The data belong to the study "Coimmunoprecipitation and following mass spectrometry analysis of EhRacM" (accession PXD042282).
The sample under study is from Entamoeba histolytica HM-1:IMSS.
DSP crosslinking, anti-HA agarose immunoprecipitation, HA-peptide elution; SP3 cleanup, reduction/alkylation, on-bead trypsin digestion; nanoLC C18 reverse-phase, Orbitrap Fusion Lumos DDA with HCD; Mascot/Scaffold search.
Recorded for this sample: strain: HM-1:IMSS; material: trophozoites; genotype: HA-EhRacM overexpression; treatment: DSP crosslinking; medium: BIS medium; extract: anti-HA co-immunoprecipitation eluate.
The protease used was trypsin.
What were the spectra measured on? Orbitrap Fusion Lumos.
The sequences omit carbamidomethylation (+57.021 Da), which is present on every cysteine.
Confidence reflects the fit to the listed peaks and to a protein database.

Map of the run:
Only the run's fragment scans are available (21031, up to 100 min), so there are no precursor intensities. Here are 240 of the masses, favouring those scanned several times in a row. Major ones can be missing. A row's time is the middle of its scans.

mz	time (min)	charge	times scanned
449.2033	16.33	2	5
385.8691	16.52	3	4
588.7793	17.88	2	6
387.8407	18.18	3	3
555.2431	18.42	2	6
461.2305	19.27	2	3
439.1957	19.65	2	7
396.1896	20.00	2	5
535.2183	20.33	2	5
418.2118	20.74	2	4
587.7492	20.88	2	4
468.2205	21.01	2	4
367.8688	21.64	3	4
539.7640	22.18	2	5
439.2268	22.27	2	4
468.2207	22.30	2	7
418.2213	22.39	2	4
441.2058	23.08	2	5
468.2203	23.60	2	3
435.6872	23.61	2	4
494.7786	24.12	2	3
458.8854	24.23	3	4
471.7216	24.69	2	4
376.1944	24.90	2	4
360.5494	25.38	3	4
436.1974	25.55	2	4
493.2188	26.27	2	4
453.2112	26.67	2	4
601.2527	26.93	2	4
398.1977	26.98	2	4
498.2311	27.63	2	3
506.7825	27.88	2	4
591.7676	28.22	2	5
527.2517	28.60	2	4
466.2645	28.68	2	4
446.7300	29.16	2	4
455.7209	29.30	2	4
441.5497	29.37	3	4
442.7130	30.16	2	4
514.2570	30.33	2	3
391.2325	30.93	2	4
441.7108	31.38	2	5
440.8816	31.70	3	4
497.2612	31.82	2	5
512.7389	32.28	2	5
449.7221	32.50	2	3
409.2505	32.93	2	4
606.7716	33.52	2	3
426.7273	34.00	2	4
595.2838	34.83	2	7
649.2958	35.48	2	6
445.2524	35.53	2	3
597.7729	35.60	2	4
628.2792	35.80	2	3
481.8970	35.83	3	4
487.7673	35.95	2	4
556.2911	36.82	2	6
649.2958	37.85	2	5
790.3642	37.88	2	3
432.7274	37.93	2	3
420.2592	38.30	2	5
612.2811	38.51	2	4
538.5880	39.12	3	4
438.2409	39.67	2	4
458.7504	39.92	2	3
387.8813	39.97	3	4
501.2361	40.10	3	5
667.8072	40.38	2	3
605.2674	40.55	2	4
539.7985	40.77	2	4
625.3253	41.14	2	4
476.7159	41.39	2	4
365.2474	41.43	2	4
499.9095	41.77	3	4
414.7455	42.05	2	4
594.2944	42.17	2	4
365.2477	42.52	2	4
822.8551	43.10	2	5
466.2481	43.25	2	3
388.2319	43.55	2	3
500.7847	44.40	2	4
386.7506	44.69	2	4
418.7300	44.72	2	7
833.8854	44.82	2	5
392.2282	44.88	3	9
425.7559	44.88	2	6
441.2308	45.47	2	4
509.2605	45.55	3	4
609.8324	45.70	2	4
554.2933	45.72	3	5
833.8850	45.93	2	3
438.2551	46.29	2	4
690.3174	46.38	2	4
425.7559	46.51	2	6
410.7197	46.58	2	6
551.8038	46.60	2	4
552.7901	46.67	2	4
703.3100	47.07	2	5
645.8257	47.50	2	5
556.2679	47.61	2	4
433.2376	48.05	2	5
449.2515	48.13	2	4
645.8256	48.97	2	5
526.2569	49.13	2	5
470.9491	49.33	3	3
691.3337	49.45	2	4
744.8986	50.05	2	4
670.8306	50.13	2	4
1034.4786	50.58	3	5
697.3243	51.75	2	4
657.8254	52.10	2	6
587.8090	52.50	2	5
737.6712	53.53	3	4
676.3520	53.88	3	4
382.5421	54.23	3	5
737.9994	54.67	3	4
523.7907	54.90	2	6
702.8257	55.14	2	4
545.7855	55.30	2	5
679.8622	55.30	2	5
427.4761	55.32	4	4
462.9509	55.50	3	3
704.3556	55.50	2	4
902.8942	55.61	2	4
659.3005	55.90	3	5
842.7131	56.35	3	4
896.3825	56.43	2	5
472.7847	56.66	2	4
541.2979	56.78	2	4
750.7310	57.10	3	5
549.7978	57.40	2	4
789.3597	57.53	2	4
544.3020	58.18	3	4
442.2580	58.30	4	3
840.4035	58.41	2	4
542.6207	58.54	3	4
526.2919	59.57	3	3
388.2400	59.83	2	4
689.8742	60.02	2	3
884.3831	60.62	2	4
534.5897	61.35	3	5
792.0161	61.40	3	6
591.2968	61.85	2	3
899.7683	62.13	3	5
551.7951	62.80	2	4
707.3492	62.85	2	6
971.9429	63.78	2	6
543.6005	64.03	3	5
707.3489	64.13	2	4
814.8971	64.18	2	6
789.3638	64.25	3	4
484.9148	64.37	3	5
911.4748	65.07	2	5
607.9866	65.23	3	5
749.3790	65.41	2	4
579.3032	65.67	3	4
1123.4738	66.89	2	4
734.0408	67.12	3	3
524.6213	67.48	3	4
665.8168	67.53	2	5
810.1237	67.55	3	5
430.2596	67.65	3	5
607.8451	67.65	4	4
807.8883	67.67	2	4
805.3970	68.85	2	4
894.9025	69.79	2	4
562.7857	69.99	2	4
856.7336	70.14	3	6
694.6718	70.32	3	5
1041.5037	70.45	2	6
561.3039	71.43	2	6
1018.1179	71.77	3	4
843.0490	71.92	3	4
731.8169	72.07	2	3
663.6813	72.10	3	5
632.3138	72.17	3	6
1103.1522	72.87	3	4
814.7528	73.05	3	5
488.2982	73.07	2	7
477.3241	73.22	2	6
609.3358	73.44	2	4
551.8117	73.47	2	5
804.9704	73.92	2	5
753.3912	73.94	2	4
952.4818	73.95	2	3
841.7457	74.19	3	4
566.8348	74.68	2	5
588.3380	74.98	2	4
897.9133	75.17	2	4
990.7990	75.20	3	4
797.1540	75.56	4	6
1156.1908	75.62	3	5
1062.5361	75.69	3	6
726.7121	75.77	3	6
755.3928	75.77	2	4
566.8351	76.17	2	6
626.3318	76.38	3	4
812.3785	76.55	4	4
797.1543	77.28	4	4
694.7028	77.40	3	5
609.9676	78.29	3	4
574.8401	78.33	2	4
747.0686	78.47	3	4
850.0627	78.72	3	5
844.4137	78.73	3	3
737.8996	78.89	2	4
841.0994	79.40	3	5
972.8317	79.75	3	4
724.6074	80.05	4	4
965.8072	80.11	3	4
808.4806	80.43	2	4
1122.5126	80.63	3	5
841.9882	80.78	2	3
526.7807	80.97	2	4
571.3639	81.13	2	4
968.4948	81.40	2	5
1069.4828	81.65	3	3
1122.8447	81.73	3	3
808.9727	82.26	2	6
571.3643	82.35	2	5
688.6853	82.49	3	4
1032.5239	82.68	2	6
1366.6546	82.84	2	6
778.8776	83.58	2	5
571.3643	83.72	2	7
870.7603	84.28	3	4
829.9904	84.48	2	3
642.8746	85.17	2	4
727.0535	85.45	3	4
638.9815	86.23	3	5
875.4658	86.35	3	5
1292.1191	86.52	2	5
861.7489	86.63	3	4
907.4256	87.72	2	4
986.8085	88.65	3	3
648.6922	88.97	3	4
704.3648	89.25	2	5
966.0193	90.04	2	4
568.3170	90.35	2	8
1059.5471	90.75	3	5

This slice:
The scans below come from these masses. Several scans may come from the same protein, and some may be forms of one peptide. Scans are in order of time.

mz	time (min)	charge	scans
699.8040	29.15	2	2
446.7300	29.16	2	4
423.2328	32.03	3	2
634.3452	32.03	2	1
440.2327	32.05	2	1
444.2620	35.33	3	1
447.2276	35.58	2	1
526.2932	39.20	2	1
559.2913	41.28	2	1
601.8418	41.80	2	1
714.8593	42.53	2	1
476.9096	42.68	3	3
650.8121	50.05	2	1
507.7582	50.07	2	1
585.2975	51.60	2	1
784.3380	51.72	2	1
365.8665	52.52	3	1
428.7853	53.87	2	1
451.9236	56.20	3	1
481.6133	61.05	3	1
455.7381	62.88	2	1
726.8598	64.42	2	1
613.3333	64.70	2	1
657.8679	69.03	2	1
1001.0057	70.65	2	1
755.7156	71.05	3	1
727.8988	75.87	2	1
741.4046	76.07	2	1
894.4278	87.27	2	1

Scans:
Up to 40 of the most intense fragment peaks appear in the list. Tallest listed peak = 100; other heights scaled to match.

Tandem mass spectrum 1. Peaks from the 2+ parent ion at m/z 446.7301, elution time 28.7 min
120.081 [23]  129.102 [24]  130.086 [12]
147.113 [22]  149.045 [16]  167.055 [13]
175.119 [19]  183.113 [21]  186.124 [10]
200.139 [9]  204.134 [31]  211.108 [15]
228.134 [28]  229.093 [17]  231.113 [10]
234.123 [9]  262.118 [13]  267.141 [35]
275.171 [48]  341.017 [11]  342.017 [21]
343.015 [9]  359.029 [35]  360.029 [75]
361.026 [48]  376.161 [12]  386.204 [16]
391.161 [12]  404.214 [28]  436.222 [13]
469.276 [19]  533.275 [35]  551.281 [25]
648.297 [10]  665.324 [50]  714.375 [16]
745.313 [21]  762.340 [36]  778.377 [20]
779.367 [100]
Matched peaks: y1 147.113; y2 204.134; y3 275.171; y4 404.214; y5 551.281; y6 665.324; y7 779.367; b2 228.134; y1-H2O 129.102; y1-NH3 130.086; y2-H2O 186.124; y4-H2O 386.204; y5-H2O 533.275; y5-H2O(2+) 267.141; y6-NH3 648.297; y7-NH3 762.340; b2-NH3 211.108; a2 200.139; internal-NN 229.093; internal-NF-CO 234.123; internal-NF 262.118; internal-NNF 376.161; internal-NFE 391.161; imm F 120.081
Candidate: INNFEAGK - 99%

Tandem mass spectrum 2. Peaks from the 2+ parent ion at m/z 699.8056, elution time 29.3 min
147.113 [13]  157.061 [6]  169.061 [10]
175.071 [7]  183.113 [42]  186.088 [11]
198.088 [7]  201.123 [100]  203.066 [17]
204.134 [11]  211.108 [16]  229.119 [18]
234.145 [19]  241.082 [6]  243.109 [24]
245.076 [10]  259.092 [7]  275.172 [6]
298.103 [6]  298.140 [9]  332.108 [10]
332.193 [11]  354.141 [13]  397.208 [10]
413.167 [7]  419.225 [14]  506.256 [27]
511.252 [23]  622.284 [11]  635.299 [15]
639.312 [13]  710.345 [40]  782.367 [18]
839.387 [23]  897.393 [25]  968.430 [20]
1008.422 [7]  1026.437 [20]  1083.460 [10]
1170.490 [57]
Matched peaks: y1 147.113; y2 234.145; y3 397.208; y4 511.252; y5 639.312; y6 710.345; y7 839.387; y8 968.430; y9 1083.460; y10 1170.490; b2 229.119; y5-NH3 622.284; b2-H2O 211.108; b3-H2O 298.140; b4-H2O 413.167; a2 201.123; internal-SD-CO 175.071; internal-SD 203.066; internal-EE-H2O 241.082; internal-QN 243.109; internal-DE 245.076; internal-EE 259.092; internal-SDE 332.108
Candidate: EVSDEEAQNYSK - 99%

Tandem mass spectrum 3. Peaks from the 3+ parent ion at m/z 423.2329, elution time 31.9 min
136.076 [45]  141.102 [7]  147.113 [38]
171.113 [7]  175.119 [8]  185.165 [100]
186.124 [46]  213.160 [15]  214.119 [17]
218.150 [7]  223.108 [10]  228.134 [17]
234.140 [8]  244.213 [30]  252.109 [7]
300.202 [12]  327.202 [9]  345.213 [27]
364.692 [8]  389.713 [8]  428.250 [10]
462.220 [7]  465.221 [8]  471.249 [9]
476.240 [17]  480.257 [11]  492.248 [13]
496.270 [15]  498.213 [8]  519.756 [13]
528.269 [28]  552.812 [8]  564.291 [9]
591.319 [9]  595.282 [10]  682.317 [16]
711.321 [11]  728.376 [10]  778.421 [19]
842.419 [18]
Matched peaks: y1 147.113; y3 345.213; y4 492.248; y5 591.319; y6 728.376; y6(2+) 364.692; y7 842.419; y8(2+) 471.249; y9(2+) 528.269; b2 213.160; b3 327.202; y4-CH4SO 428.250; y7-CH4SO 778.421; y9-CH4SO(2+) 496.270; y9-NH3(2+) 519.756; a2 185.165; internal-NV-CO 186.124; internal-NV 214.119; internal-IN 228.134; internal-NH 252.109; internal-NVNH 465.221; internal-NHVM[+15.9949] 498.213
Candidate: VINVNHVM[+15.9949]PTK - 99%

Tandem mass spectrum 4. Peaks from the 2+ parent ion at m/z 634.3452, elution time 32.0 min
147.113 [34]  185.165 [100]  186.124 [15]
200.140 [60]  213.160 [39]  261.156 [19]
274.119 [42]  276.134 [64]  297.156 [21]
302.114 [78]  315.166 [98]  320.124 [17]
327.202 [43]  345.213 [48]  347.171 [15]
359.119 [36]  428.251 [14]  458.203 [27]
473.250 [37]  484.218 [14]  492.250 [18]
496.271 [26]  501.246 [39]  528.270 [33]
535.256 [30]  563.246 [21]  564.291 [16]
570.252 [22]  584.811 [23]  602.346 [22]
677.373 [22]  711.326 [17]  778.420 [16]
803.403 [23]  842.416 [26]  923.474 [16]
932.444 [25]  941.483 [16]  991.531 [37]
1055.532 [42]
The same neutral mass as scan 3, at another charge and at about the same time. Recurring here: scan 3's b2, b3, y1, y3, y4, y7 and y9(2+).
Matched peaks: y1 147.113; y3 345.213; y4 492.250; y7 842.416; y8 941.483; y9 1055.532; y9(2+) 528.270; y10(2+) 584.811; b2 213.160; b3 327.202; b6 677.373; b8 923.474; y4-CH4SO 428.251; y7-CH4SO 778.420; y9-CH4SO 991.531; y9-CH4SO(2+) 496.271; a2 185.165; precursor-CH4SO(2+) 602.346
Candidate: VINVNHVM[+15.9949]PTK - 99%

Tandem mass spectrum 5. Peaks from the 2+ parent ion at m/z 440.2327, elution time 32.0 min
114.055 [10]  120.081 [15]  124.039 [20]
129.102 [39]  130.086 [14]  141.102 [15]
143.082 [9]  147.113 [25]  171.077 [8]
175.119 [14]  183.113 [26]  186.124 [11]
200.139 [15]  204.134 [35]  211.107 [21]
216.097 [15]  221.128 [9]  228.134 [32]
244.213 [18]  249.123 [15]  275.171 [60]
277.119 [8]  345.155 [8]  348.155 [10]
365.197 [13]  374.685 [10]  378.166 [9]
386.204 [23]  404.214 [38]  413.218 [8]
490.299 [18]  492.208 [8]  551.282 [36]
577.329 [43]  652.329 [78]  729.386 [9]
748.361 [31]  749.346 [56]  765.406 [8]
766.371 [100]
Matched peaks: y1 147.113; y2 204.134; y3 275.171; y4 404.214; y5 551.282; y6 652.329; y7 766.371; b2 228.134; y1-H2O 129.102; y1-NH3 130.086; y2-H2O 186.124; y4-H2O 386.204; y7-H2O 748.361; y7-NH3 749.346; y7-H2O(2+) 374.685; b2-NH3 211.107; a2 200.139; internal-NT 216.097; internal-TF-CO 221.128; internal-TF 249.123; internal-FE 277.119; internal-FEA 348.155; internal-TFE 378.166; internal-NTFE 492.208; imm F 120.081
Candidate: INTFEAGK - 99%

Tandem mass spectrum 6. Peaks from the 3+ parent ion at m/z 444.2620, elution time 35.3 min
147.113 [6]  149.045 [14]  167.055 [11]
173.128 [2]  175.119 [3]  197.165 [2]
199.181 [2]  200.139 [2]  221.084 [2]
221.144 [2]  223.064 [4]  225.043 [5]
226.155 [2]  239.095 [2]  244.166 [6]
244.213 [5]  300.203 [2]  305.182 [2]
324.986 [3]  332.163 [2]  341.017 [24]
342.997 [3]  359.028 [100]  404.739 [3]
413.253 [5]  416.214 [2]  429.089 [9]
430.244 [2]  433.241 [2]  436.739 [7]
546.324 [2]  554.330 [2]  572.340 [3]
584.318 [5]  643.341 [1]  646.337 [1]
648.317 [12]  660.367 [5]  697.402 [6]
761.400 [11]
Matched peaks: y1 147.113; y3 305.182; y4 433.241; y5 546.324; y6 660.367; b2 200.139; b6 572.340; y4-NH3 416.214; y6-NH3 643.341; b6-H2O 554.330; b12-NH3(2+) 584.318
Candidate: KAVVSSVNLQGTK - 90%
Likely interfering peptide: KLAM[+15.9949]WPK/2 at m/z 445.25, with y2 244.166; y3 430.244; b5 646.337; y5 648.317; y6 761.400

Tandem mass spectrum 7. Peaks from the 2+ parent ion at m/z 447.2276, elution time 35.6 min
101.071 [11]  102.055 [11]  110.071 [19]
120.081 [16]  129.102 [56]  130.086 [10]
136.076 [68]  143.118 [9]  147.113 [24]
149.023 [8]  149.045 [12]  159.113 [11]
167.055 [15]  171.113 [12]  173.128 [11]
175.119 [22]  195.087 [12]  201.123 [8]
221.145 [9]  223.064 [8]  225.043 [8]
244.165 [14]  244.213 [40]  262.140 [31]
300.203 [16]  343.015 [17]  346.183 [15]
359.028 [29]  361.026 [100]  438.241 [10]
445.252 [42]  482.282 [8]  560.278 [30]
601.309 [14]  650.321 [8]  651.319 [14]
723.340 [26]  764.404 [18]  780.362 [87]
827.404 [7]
Matched peaks: y1 175.119; y3 346.183; y4 445.252; y5 560.278; y6 723.340; y7 780.362; b2 171.113; a2 143.118; imm Y 136.076
Candidate: IGYDVGNR - 99%

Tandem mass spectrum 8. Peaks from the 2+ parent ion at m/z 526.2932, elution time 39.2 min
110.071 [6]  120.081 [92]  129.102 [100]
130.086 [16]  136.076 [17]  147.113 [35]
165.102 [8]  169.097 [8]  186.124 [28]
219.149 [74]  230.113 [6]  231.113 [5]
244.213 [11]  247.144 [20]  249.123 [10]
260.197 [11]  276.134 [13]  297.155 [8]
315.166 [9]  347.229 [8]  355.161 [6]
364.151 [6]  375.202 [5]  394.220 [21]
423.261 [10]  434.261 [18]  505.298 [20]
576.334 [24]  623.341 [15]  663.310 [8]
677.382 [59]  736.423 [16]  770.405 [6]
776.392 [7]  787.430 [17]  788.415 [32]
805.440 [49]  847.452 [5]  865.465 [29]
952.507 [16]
Matched peaks: y1 147.113; y2 260.197; y3 347.229; y4 434.261; y5 505.298; y6 576.334; y7 677.382; y8 805.440; y9 952.507; b2 247.144; b3 375.202; y1-H2O 129.102; y1-NH3 130.086; y8-H2O 787.430; y8-NH3 788.415; y8-H2O(2+) 394.220; a2 219.149; internal-QT 230.113; internal-FQ 276.134; imm F 120.081
Candidate: VFQTAASSIK - 99%

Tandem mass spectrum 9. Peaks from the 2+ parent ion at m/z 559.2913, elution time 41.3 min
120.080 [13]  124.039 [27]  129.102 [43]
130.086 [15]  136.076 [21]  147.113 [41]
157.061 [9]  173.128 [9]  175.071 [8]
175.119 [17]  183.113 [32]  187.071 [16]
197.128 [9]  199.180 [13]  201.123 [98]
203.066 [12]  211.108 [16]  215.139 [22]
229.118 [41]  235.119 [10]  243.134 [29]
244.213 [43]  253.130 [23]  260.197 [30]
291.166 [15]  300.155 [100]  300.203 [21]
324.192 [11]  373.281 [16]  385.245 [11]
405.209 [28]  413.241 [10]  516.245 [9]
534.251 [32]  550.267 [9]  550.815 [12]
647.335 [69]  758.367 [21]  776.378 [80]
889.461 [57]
Matched peaks: y1 147.113; y3 291.166; y4 405.209; y5 534.251; y6 647.335; y7 776.378; y8 889.461; b2 229.118; y1-H2O 129.102; y1-NH3 130.086; y5-H2O 516.245; y7-H2O 758.367; b2-H2O 211.108; b3-H2O 324.192; a2 201.123; internal-IE-CO 215.139; internal-IE 243.134
Candidate: EVIELENGSK - 99%

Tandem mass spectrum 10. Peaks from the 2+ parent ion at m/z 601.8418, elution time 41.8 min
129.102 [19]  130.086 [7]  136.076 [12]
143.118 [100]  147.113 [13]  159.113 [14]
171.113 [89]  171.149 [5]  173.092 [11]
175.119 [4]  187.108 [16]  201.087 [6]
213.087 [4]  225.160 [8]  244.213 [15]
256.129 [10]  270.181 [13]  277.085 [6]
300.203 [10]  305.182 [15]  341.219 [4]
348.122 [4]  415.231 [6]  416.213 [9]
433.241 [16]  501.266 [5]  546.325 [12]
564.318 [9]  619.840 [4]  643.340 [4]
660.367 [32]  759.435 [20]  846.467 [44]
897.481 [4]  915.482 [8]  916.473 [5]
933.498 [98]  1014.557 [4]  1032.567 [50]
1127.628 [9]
Compared with scan 6, the neutral mass is about 128.10 Da lighter. Shared peaks include scan 6's y1, y3, y4, y5 and y6.
Matched peaks: y1 147.113; y3 305.182; y4 433.241; y5 546.325; y6 660.367; y7 759.435; y8 846.467; y9 933.498; y10 1032.567; b2 171.113; b3 270.181; y1-H2O 129.102; y1-NH3 130.086; y4-H2O 415.231; y4-NH3 416.213; y6-NH3 643.340; y9-H2O 915.482; y9-NH3 916.473; y10-H2O 1014.557; a2 143.118; internal-VS-CO 159.113; internal-VS 187.108
Candidate: AVVSSVNLQGTK - 99%

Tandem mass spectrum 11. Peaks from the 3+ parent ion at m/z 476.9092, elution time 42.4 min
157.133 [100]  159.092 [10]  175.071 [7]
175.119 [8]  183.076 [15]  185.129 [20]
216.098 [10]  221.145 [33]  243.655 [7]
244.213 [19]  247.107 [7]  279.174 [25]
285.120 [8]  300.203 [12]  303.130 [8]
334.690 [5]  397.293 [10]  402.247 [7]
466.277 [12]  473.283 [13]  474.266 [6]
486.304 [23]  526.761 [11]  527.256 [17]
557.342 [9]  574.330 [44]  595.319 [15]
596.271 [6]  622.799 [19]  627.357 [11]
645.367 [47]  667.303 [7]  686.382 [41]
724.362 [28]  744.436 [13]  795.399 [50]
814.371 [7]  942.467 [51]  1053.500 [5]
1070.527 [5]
Matched peaks: y3 466.277; y4 595.319; y5 724.362; y6 795.399; y7 942.467; y8 1070.527; y10(2+) 622.799; b2 185.129; y8-NH3 1053.500; y8-H2O(2+) 526.761; y8-NH3(2+) 527.256; a2 157.133; internal-SS 175.071; internal-SQ 216.098; internal-SSQ-H2O 285.120; internal-SSQ 303.130
Candidate: AISSQFAEEYRK - 99%

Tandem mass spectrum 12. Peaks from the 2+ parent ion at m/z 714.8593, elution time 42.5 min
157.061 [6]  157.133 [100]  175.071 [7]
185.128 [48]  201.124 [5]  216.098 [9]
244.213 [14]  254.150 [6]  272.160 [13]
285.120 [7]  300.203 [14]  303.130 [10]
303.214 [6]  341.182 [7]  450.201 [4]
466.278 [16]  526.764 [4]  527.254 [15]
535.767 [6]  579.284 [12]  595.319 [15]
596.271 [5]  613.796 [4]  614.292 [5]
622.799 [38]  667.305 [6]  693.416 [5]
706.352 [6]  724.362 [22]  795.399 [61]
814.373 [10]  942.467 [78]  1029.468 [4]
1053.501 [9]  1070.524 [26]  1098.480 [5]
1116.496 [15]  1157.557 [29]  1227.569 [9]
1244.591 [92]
The same neutral mass as scan 11, at another charge and at about the same time. Shared peaks include that scan's b2, y3, y4, y5, y6, y7, y8 and y10(2+).
Matched peaks: y2 303.214; y3 466.278; y4 595.319; y5 724.362; y6 795.399; y7 942.467; y8 1070.524; y8(2+) 535.767; y9 1157.557; y9(2+) 579.284; y10 1244.591; y10(2+) 622.799; b2 185.128; b3 272.160; y8-NH3 1053.501; y8-H2O(2+) 526.764; y8-NH3(2+) 527.254; y10-NH3 1227.569; y10-H2O(2+) 613.796; b3-H2O 254.150; b4-H2O 341.182; a2 157.133; precursor-NH3(2+) 706.352; internal-SS-H2O 157.061; internal-SS 175.071; internal-IS 201.124; internal-SQ 216.098; internal-SSQ-H2O 285.120; internal-SSQ 303.130; internal-SSQF 450.201; y10-H2O(2+) 13C 614.292
Candidate: AISSQFAEEYRK - 99%

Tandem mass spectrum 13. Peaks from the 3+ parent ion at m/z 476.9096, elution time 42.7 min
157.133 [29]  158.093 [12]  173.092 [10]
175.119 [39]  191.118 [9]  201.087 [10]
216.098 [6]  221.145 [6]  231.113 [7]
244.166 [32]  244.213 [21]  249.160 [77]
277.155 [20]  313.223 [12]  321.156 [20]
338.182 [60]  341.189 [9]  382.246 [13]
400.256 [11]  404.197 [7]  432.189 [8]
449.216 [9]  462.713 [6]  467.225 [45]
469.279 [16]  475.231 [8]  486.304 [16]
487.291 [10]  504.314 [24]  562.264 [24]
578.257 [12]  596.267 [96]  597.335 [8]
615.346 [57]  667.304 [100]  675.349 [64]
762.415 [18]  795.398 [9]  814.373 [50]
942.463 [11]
Matched peaks: y1 175.119; y2 338.182; y3 467.225; y4 596.267; y5 667.304; y6 814.373; b3 313.223; b4 400.256; b5 487.291; b6 615.346; b7 762.415; y1-NH3 158.093; y2-NH3 321.156; y3-H2O 449.216; y4-H2O 578.257; y7-H2O(2+) 462.713; b4-H2O 382.246; b5-H2O 469.279; b6-H2O 597.335; internal-AE-CO 173.092; internal-AE 201.087; internal-SQ 216.098
Candidate: KAISSQFAEEYR - 99%
Likely interfering peptide: YILSACPK/2 at m/z 476.25, with y2 244.166; b2 277.155; y3 404.197; y4 475.231; y5 562.264; y6 675.349

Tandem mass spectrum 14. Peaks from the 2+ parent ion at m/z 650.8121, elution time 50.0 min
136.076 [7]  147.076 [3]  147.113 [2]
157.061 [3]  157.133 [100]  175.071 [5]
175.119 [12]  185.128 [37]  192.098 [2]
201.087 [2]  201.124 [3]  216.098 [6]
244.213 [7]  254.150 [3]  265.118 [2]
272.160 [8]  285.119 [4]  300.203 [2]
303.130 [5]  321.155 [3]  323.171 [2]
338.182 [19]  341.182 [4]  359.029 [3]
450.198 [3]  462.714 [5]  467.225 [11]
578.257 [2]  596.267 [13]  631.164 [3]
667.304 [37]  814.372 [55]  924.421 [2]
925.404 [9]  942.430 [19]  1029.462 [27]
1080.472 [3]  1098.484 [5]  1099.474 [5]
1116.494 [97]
Compared with scan 12, the neutral mass is about 128.09 Da lighter. The peaks in common include that scan's b2 and b3. Moved by the same mass: scan 12's y2 to 175.119 (y1 here), y3 to 338.182 (y2 here), y4 to 467.225 (y3 here), y5 to 596.267 (y4 here), y6 to 667.304 (y5 here).
Matched peaks: y1 175.119; y2 338.182; y3 467.225; y4 596.267; y5 667.304; y6 814.372; y7 942.430; y8 1029.462; y9 1116.494; b2 185.128; b3 272.160; y2-NH3 321.155; y3-NH3 450.198; y4-H2O 578.257; y7-H2O 924.421; y7-NH3 925.404; y7-H2O(2+) 462.714; y9-H2O 1098.484; y9-NH3 1099.474; b3-H2O 254.150; b4-H2O 341.182; a2 157.133; internal-SS-CO 147.076; internal-SS-H2O 157.061; internal-SS 175.071; internal-AE 201.087; internal-IS 201.124; internal-SQ 216.098; internal-SSQ-H2O 285.119; internal-SSQ 303.130; imm Y 136.076
Candidate: AISSQFAEEYR - 99%

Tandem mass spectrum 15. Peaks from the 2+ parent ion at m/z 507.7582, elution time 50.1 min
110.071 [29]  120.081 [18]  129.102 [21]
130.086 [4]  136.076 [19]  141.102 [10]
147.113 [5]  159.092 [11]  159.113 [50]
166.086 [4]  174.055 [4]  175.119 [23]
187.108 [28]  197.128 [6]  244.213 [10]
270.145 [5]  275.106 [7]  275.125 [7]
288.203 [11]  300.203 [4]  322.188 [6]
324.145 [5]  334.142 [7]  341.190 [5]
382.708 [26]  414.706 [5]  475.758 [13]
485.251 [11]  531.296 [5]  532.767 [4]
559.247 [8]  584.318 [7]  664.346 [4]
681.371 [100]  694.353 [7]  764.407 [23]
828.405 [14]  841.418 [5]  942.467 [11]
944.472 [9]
Matched peaks: y1 175.119; y2 322.188; y3 485.251; y4 584.318; y5 681.371; y5(2+) 341.190; y6 828.405; y6(2+) 414.706; b2 187.108; b3 334.142; y5-NH3 664.346; y6-CH4SO 764.407; y6-CH4SO(2+) 382.708; b3-CH4SO 270.145; a2 159.113; precursor-CH4SO(2+) 475.758; internal-PV 197.128; imm F 120.081; imm Y 136.076
Candidate: SVM[+15.9949]PVYFR - 99%

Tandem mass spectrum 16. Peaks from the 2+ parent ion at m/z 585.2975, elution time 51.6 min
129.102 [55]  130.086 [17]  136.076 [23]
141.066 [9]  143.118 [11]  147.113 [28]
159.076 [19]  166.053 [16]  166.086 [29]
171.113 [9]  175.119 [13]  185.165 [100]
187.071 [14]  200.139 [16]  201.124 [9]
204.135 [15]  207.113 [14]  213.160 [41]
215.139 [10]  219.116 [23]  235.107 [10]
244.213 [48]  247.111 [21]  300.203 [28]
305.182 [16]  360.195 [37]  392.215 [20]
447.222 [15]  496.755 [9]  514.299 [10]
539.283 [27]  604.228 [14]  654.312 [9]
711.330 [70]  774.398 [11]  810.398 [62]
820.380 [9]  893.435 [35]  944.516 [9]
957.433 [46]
Matched peaks: y1 147.113; y2 204.135; y3 305.182; y4 392.215; y5 539.283; y6 654.312; y7 711.330; y8 810.398; y9 957.433; b2 213.160; b3 360.195; y1-H2O 129.102; y1-NH3 130.086; y9-CH4SO 893.435; a2 185.165; internal-TG-H2O 141.066; internal-TG 159.076; internal-FS-CO 207.113; internal-VM[+15.9949]-CO 219.116; internal-FS 235.107; internal-VM[+15.9949] 247.111
Candidate: IVM[+15.9949]VGDFSTGK - 99%

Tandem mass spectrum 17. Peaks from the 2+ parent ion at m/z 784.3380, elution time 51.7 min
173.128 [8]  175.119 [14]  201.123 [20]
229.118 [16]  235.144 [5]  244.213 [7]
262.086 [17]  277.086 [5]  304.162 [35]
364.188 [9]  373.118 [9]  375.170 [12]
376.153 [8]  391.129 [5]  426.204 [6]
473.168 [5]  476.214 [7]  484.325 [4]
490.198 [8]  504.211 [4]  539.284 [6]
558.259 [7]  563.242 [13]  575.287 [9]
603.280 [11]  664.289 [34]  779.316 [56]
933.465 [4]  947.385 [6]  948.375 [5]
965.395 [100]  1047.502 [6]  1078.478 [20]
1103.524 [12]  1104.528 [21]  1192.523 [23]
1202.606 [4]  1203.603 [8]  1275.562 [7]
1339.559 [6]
Matched peaks: y1 175.119; y2 304.162; y4 476.214; y5 563.242; y6 664.289; y7 779.316; y8 965.395; y9 1078.478; y10 1192.523; y11 1339.559; b2 229.118; b3 376.153; b4 490.198; b5 603.280; y8-H2O 947.385; y8-NH3 948.375; y11-CH4SO 1275.562; b4-NH3 473.168; b5-CH4SO 539.284; a2 201.123; a5 575.287; internal-M[+15.9949]N 262.086; internal-EM[+15.9949] 277.086; internal-EM[+15.9949]N-H2O 373.118; internal-M[+15.9949]NL 375.170; internal-EM[+15.9949]N 391.129; internal-EM[+15.9949]NL 504.211
Candidate: VEM[+15.9949]NLWDTSGDER - 99%

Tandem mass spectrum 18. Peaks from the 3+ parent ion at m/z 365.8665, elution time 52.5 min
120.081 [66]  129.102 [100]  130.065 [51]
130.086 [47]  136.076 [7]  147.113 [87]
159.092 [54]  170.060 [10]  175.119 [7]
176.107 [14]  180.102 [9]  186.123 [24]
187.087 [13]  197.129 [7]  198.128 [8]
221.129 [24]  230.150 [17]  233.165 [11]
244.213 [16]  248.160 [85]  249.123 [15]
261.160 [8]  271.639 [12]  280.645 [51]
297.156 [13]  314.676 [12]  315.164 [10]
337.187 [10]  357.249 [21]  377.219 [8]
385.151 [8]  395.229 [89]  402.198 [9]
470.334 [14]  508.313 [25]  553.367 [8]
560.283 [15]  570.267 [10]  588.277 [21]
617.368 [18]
Matched peaks: y1 147.113; y2 248.160; y3 395.229; y4 508.313; b2 186.123; b3 315.164; b4 402.198; b5 588.277; y1-H2O 129.102; y1-NH3 130.086; y2-H2O 230.150; y3-H2O 377.219; b3-H2O 297.156; b5-H2O 570.267; a5 560.283; internal-FT-CO 221.129; internal-LF-CO 233.165; internal-FT 249.123; internal-LF 261.160; imm F 120.081; imm W 159.092
Candidate: GKESWLFTK - 99%

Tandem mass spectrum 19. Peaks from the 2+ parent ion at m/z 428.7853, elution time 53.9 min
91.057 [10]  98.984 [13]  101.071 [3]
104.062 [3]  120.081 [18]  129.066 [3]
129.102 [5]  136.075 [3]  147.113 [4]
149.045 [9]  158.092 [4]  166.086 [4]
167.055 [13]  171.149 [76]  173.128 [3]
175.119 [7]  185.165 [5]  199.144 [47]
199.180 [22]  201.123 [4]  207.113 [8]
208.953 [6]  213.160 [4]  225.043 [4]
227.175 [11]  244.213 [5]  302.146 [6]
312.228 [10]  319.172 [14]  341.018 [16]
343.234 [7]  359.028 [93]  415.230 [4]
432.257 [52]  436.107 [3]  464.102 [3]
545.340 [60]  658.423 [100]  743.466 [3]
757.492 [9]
Matched peaks: y1 175.119; y3 319.172; y4 432.257; y5 545.340; y6 658.423; y7 757.492; b2 199.144; b3 312.228; y1-NH3 158.092; y3-NH3 302.146; y4-NH3 415.230; a2 171.149; internal-LS-CO 173.128; internal-VI-CO 185.165; internal-II-CO 199.180; internal-LS 201.123; internal-VI 213.160; internal-II 227.175
Candidate: VVIILSGR - 99%

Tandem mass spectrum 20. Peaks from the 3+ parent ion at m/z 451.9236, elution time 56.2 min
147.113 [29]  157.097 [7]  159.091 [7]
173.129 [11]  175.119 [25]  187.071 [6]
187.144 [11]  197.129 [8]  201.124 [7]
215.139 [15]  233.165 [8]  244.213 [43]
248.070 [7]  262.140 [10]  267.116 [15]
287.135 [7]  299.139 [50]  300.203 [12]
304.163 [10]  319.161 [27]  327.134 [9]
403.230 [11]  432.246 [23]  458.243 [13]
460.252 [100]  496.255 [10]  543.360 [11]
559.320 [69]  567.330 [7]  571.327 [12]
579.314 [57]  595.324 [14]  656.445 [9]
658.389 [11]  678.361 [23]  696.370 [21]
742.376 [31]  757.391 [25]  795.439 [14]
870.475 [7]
Matched peaks: y1 175.119; y2 304.163; y3 403.230; y4 460.252; y5 559.320; y6 658.389; b4 496.255; b5 595.324; b6 696.370; b7 795.439; y2-NH3 287.135; b6-H2O 678.361; a5 567.330
Candidate: KYGFVTVVGVER - 99%

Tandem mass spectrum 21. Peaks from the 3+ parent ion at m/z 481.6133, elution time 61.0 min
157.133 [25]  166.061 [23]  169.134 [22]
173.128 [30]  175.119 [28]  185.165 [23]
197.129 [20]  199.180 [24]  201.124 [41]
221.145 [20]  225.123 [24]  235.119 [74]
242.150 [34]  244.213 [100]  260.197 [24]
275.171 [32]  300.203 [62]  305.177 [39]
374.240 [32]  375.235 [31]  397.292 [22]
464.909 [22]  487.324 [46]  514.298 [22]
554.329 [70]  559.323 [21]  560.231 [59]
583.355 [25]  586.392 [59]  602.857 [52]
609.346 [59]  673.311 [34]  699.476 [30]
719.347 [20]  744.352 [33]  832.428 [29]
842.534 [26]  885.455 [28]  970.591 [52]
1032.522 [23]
Matched peaks: y3 275.171; y4 374.240; y5 487.324; y6 586.392; y7 699.476; b6 560.231; b7 673.311; b8 744.352; y2-NH3 201.124
Candidate: KSGGDDIAIVLVGAK - 99%

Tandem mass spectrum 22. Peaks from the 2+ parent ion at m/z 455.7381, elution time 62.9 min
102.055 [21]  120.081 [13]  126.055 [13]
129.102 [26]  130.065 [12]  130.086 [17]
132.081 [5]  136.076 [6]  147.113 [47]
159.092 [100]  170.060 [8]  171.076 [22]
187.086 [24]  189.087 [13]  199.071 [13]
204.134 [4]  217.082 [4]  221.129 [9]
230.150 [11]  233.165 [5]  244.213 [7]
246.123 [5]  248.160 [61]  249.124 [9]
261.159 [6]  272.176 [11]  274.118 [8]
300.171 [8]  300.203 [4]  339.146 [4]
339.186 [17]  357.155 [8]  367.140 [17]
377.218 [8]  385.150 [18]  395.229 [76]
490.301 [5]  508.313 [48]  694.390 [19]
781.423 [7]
Compared with scan 18, the neutral mass is about 185.12 Da lighter. The peaks in common include that scan's y1, y2, y3 and y4. Shifted by that mass: scan 18's b4 to 217.082 (b2 here).
Matched peaks: y1 147.113; y2 248.160; y3 395.229; y4 508.313; y5 694.390; y6 781.423; b2 217.082; y1-H2O 129.102; y1-NH3 130.086; y2-H2O 230.150; y3-H2O 377.218; y4-H2O 490.301; y5-NH3(2+) 339.186; b2-H2O 199.071; b3-H2O 385.150; a1 102.055; a2 189.087; internal-FT-CO 221.129; internal-LF-CO 233.165; internal-SW-CO 246.123; internal-FT 249.124; internal-LF 261.159; internal-WL-CO 272.176; internal-SW 274.118; internal-WL 300.171; imm F 120.081; imm W 159.092
Candidate: ESWLFTK - 99%

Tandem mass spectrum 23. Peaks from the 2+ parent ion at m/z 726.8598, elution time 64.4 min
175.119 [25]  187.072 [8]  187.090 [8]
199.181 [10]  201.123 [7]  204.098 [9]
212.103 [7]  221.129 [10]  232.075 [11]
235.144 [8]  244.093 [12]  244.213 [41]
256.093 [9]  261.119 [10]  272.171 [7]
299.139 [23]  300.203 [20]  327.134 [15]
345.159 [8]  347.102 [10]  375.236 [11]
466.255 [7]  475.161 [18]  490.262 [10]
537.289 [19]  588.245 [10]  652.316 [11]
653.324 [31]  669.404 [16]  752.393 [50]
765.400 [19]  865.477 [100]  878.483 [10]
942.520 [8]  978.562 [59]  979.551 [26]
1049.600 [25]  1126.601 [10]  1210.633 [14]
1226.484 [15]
Matched peaks: y1 175.119; y3 375.236; y4 490.262; y5 653.324; y6 752.393; y7 865.477; y8 978.562; y9 1049.600; b3 244.093; b5 475.161; b6 588.245; internal-AD 187.072; internal-VT 201.123; internal-CA 232.075; internal-CAI 345.159; internal-ADC 347.102
Candidate: GADCAIIVYDVTR - 99%
Likely interfering peptide: YYFTIIDAPGHR/2 at m/z 726.87, with b2 327.134; y4 466.255; y5 537.289; y6 652.316; y7 765.400; y8 878.483; y10 1126.601

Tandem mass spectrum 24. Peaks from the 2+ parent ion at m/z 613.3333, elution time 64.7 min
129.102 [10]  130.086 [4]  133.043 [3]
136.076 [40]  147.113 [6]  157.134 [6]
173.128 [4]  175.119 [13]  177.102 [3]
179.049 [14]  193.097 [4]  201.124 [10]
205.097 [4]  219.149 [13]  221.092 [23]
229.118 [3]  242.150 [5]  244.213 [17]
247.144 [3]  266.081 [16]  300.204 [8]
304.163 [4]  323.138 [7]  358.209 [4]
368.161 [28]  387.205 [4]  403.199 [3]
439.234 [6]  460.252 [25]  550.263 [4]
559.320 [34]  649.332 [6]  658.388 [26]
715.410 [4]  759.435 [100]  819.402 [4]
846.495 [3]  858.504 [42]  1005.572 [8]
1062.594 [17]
Against scan 20, the neutral mass is about 128.10 Da lighter. Shared peaks include scan 20's y1, y2, y4, y5 and y6. Shifted by that mass: scan 20's b4 to 368.161 (b3 here).
Matched peaks: y1 175.119; y2 304.163; y4 460.252; y5 559.320; y6 658.388; y7 759.435; y8 858.504; y9 1005.572; y10 1062.594; b2 221.092; b3 368.161; b5-H2O 550.263; b6-H2O 649.332; a2 193.097; internal-VT-CO 173.128; internal-GF-CO 177.102; internal-VT 201.124; internal-GF 205.097; internal-FV-CO 219.149; internal-VE 229.118; internal-FV 247.144; imm Y 136.076
Candidate: YGFVTVVGVER - 99%

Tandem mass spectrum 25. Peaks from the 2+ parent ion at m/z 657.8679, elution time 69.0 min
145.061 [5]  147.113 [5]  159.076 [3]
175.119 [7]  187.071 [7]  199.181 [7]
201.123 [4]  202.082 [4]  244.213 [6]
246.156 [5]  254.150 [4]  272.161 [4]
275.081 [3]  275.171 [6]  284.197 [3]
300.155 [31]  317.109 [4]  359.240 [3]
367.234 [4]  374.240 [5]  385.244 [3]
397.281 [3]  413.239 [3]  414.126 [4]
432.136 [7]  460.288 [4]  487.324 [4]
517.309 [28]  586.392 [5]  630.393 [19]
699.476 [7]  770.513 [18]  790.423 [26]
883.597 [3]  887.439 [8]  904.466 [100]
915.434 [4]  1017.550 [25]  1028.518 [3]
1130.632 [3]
Compared with scan 21, this peptide measures about 128.10 Da lighter. Shared peaks include scan 21's y3, y4, y5, y6 and y7. Moved by the same mass: that scan's b6 to 432.136 (b5 here).
Matched peaks: y1 147.113; y3 275.171; y4 374.240; y5 487.324; y6 586.392; y7 699.476; y8 770.513; y9 883.597; b2 145.061; b3 202.082; b4 317.109; b5 432.136; y2-NH3 201.123; b5-H2O 414.126; internal-AIV 284.197; internal-DIA 300.155; internal-IAIV 397.281; internal-DIAI 413.239
Candidate: SGGDDIAIVLVGAK - 99%

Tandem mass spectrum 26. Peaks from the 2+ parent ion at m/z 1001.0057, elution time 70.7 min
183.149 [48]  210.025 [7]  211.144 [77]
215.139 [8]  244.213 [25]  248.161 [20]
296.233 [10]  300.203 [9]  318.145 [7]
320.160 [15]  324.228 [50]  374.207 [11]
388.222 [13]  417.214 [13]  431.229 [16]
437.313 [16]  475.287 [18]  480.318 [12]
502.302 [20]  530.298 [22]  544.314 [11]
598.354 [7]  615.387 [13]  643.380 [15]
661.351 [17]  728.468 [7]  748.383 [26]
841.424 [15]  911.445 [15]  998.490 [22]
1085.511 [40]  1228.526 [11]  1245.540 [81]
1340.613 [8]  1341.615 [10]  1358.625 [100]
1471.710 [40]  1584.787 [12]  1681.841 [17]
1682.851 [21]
Matched peaks: y2 248.161; y4 475.287; y6 661.351; y7 748.383; y8 911.445; y10 1085.511; y11 1245.540; y12 1358.625; y13 1471.710; y14 1584.787; y15 1681.841; y15(2+) 841.424; b3 320.160; b4 417.214; b5 530.298; b6 643.380; y12-H2O 1340.613; a5 502.302; a6 615.387; internal-PL-CO 183.149; internal-PL 211.144; internal-IT 215.139; internal-GYP 318.145; internal-PLI 324.228; internal-YPL 374.207; internal-GYPL 431.229; internal-PLIL 437.313; y12-H2O 13C 1341.615; y15 13C 1682.851
Candidate: VGYPLILCSSYSGENITK - 99%

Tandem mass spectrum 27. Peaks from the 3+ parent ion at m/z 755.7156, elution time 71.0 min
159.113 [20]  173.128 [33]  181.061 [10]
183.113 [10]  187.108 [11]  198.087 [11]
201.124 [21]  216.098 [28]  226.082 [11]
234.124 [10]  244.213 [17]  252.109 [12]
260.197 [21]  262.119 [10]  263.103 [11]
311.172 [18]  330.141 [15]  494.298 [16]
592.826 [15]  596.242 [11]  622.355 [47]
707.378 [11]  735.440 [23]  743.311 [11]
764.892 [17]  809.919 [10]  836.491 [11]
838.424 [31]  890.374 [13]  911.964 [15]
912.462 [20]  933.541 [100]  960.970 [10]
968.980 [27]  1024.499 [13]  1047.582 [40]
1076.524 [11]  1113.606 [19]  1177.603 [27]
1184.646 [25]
Matched peaks: y2 260.197; y4 494.298; y6 622.355; y7 735.440; y8 836.491; y9 933.541; y10 1047.582; y11 1184.646; y11(2+) 592.826; y13(2+) 707.378; y14(2+) 764.892; y15(2+) 838.424; y16(2+) 911.964; y17(2+) 968.980; y19(2+) 1076.524; b2 201.124; y18-NH3(2+) 1024.499; b2-H2O 183.113; b3-H2O 311.172; a2 173.128; internal-SQ-H2O 198.087; internal-SQ 216.098; internal-NF-CO 234.124; internal-HN 252.109; internal-NF 262.119; internal-FD 263.103; internal-SQN 330.141; y16(2+) 13C 912.462
Candidate: LSQNFFDTQHNPTIGASFLK - 99%

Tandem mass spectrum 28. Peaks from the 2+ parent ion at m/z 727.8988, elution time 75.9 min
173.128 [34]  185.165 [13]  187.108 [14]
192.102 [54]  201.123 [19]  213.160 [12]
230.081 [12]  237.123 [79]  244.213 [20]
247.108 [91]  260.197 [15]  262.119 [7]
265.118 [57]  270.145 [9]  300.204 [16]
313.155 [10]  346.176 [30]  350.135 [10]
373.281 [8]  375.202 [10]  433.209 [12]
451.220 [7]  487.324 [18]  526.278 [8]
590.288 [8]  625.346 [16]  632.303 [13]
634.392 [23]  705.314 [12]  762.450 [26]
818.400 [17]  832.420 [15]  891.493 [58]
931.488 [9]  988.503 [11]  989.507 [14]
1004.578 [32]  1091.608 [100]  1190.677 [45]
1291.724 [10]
Matched peaks: y2 260.197; y3 373.281; y4 487.324; y5 634.392; y6 762.450; y7 891.493; y8 1004.578; y9 1091.608; y10 1190.677; y11 1291.724; b2 265.118; b4 451.220; b2-H2O 247.108; b3-H2O 346.176; b4-H2O 433.209; a2 237.123; internal-TV-CO 173.128; internal-VS 187.108; internal-TV 201.123; internal-FN 262.119
Candidate: YTVSLEQFNLIK - 99%
Likely interfering peptide: HFGALVLTTSYGILDNTEAR/3 at m/z 726.71, with y3 375.202; b5 526.278; y5 590.288; b6 625.346; y6 705.314; y7 818.400; y8 931.488; y9 988.503

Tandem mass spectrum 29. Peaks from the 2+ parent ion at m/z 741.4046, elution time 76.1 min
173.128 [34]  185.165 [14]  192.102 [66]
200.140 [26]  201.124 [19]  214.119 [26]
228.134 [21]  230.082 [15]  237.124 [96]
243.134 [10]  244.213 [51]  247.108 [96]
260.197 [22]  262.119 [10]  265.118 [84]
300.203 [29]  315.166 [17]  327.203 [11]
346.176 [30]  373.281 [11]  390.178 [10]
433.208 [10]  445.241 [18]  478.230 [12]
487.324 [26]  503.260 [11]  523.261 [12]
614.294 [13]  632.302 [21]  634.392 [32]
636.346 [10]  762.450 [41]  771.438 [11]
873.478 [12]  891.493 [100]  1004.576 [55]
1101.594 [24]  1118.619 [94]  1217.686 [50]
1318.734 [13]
Matched peaks: y2 260.197; y3 373.281; y4 487.324; y5 634.392; y6 762.450; y7 891.493; y8 1004.576; y9 1118.619; y10 1217.686; y11 1318.734; b2 265.118; b4 478.230; y7-H2O 873.478; y9-NH3 1101.594; b2-H2O 247.108; b3-H2O 346.176; a2 237.124; internal-TV-CO 173.128; internal-NL-CO 200.140; internal-TV 201.124; internal-VN 214.119; internal-NL 228.134; internal-LE 243.134; internal-FN 262.119; internal-TVN 315.166; internal-VNL 327.203; internal-QFN 390.178; internal-QFNL 503.260
Candidate: YTVNLEQFNLIK - 99%

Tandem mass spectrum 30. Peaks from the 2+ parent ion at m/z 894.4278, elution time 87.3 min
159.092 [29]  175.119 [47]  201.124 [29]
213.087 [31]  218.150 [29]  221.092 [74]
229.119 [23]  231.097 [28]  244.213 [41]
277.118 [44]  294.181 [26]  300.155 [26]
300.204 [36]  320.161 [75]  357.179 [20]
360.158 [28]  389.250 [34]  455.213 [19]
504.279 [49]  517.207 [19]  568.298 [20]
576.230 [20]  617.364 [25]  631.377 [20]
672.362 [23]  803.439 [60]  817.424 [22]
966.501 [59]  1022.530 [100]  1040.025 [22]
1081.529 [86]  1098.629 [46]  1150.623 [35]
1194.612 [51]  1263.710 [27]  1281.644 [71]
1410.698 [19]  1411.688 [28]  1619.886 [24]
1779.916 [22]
Matched peaks: y1 175.119; y3 389.250; y4 504.279; y5 617.364; y6 803.439; y7 966.501; y8 1081.529; y9 1194.612; y10 1281.644; y11 1410.698; b2 231.097; b2-H2O 213.087; b3-H2O 360.158; b5-H2O 576.230; internal-SL 201.124; internal-LD 229.119; internal-FE 277.118; imm W 159.092
Candidate: ETFESLDYWIDLTR - 99%

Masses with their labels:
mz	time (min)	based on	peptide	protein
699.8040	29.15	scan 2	EVSDEEAQNYSK	Rab family GTPase (A0A8U0WPB0)
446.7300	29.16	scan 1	INNFEAGK	60S ribosomal protein L27, putative (C4M727)
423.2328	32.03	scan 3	VINVNHVM[+15.9949]PTK	60S ribosomal protein L27, putative (C4M727)
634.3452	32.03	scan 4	VINVNHVM[+15.9949]PTK	60S ribosomal protein L27, putative (C4M727)
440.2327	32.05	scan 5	INTFEAGK	a variant or close relative of 60S ribosomal protein L27, putative (C4M727)
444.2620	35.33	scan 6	KAVVSSVNLQGTK	60S ribosomal protein L27, putative (C4M727)
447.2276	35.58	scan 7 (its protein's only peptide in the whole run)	IGYDVGNR	Uncharacterized protein (C4LW88) (rests on one peptide)
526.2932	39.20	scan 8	VFQTAASSIK	Rab family GTPase (A0A8U0WPB0)
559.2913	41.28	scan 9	EVIELENGSK	Rab family GTPase (A0A8U0WPB0)
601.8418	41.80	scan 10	AVVSSVNLQGTK	60S ribosomal protein L27, putative (C4M727)
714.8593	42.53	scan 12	AISSQFAEEYRK	60S ribosomal protein L27, putative (C4M727)
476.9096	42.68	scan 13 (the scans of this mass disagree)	KAISSQFAEEYR	60S ribosomal protein L27, putative (C4M727)
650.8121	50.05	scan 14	AISSQFAEEYR	60S ribosomal protein L27, putative (C4M727)
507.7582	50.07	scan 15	SVM[+15.9949]PVYFR	Rab family GTPase (A0A8U0WPB0)
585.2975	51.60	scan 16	IVM[+15.9949]VGDFSTGK	Rab family GTPase (A0A8U0WPB0)
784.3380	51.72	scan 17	VEM[+15.9949]NLWDTSGDER	Rab family GTPase (A0A8U0WPB0)
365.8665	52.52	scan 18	GKESWLFTK	60S ribosomal protein L27, putative (C4M727)
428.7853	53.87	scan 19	VVIILSGR	60S ribosomal protein L27, putative (C4M727)
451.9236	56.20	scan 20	KYGFVTVVGVER	60S ribosomal protein L27, putative (C4M727)
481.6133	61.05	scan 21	KSGGDDIAIVLVGAK	Rab family GTPase (A0A8U0WPB0)
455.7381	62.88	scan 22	ESWLFTK	60S ribosomal protein L27, putative (C4M727)
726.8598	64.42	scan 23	GADCAIIVYDVTR	Rab family GTPase (A0A8U0WPB0)
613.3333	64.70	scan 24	YGFVTVVGVER	60S ribosomal protein L27, putative (C4M727)
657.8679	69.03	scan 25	SGGDDIAIVLVGAK	Rab family GTPase (A0A8U0WPB0)
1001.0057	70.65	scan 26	VGYPLILCSSYSGENITK	Rab family GTPase (A0A8U0WPB0)
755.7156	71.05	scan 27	LSQNFFDTQHNPTIGASFLK	Rab family GTPase (A0A8U0WPB0)
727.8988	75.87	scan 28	YTVSLEQFNLIK	a variant or close relative of 60S ribosomal protein L27, putative (C4M727)
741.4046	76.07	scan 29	YTVNLEQFNLIK	60S ribosomal protein L27, putative (C4M727)
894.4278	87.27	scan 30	ETFESLDYWIDLTR	Rab family GTPase (A0A8U0WPB0)

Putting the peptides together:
- Scans 1, 3, 4, 5, 6, 10, 11, 12, 13, 14, 18, 19, 20, 22, 24, 28 and 29: 15 peptides of 60S ribosomal protein L27, putative (EHI_183480, C4M727) or of its close relatives.
- Scans 2, 8, 9, 15, 16, 17, 21, 23, 25, 26, 27 and 30: 12 peptides of Rab family GTPase (EHI_040310, A0A8U0WPB0). These scans cover residues 8-18, 25-67, 70-90, 92-120, 126-137 and 139-166 of its 193 residues.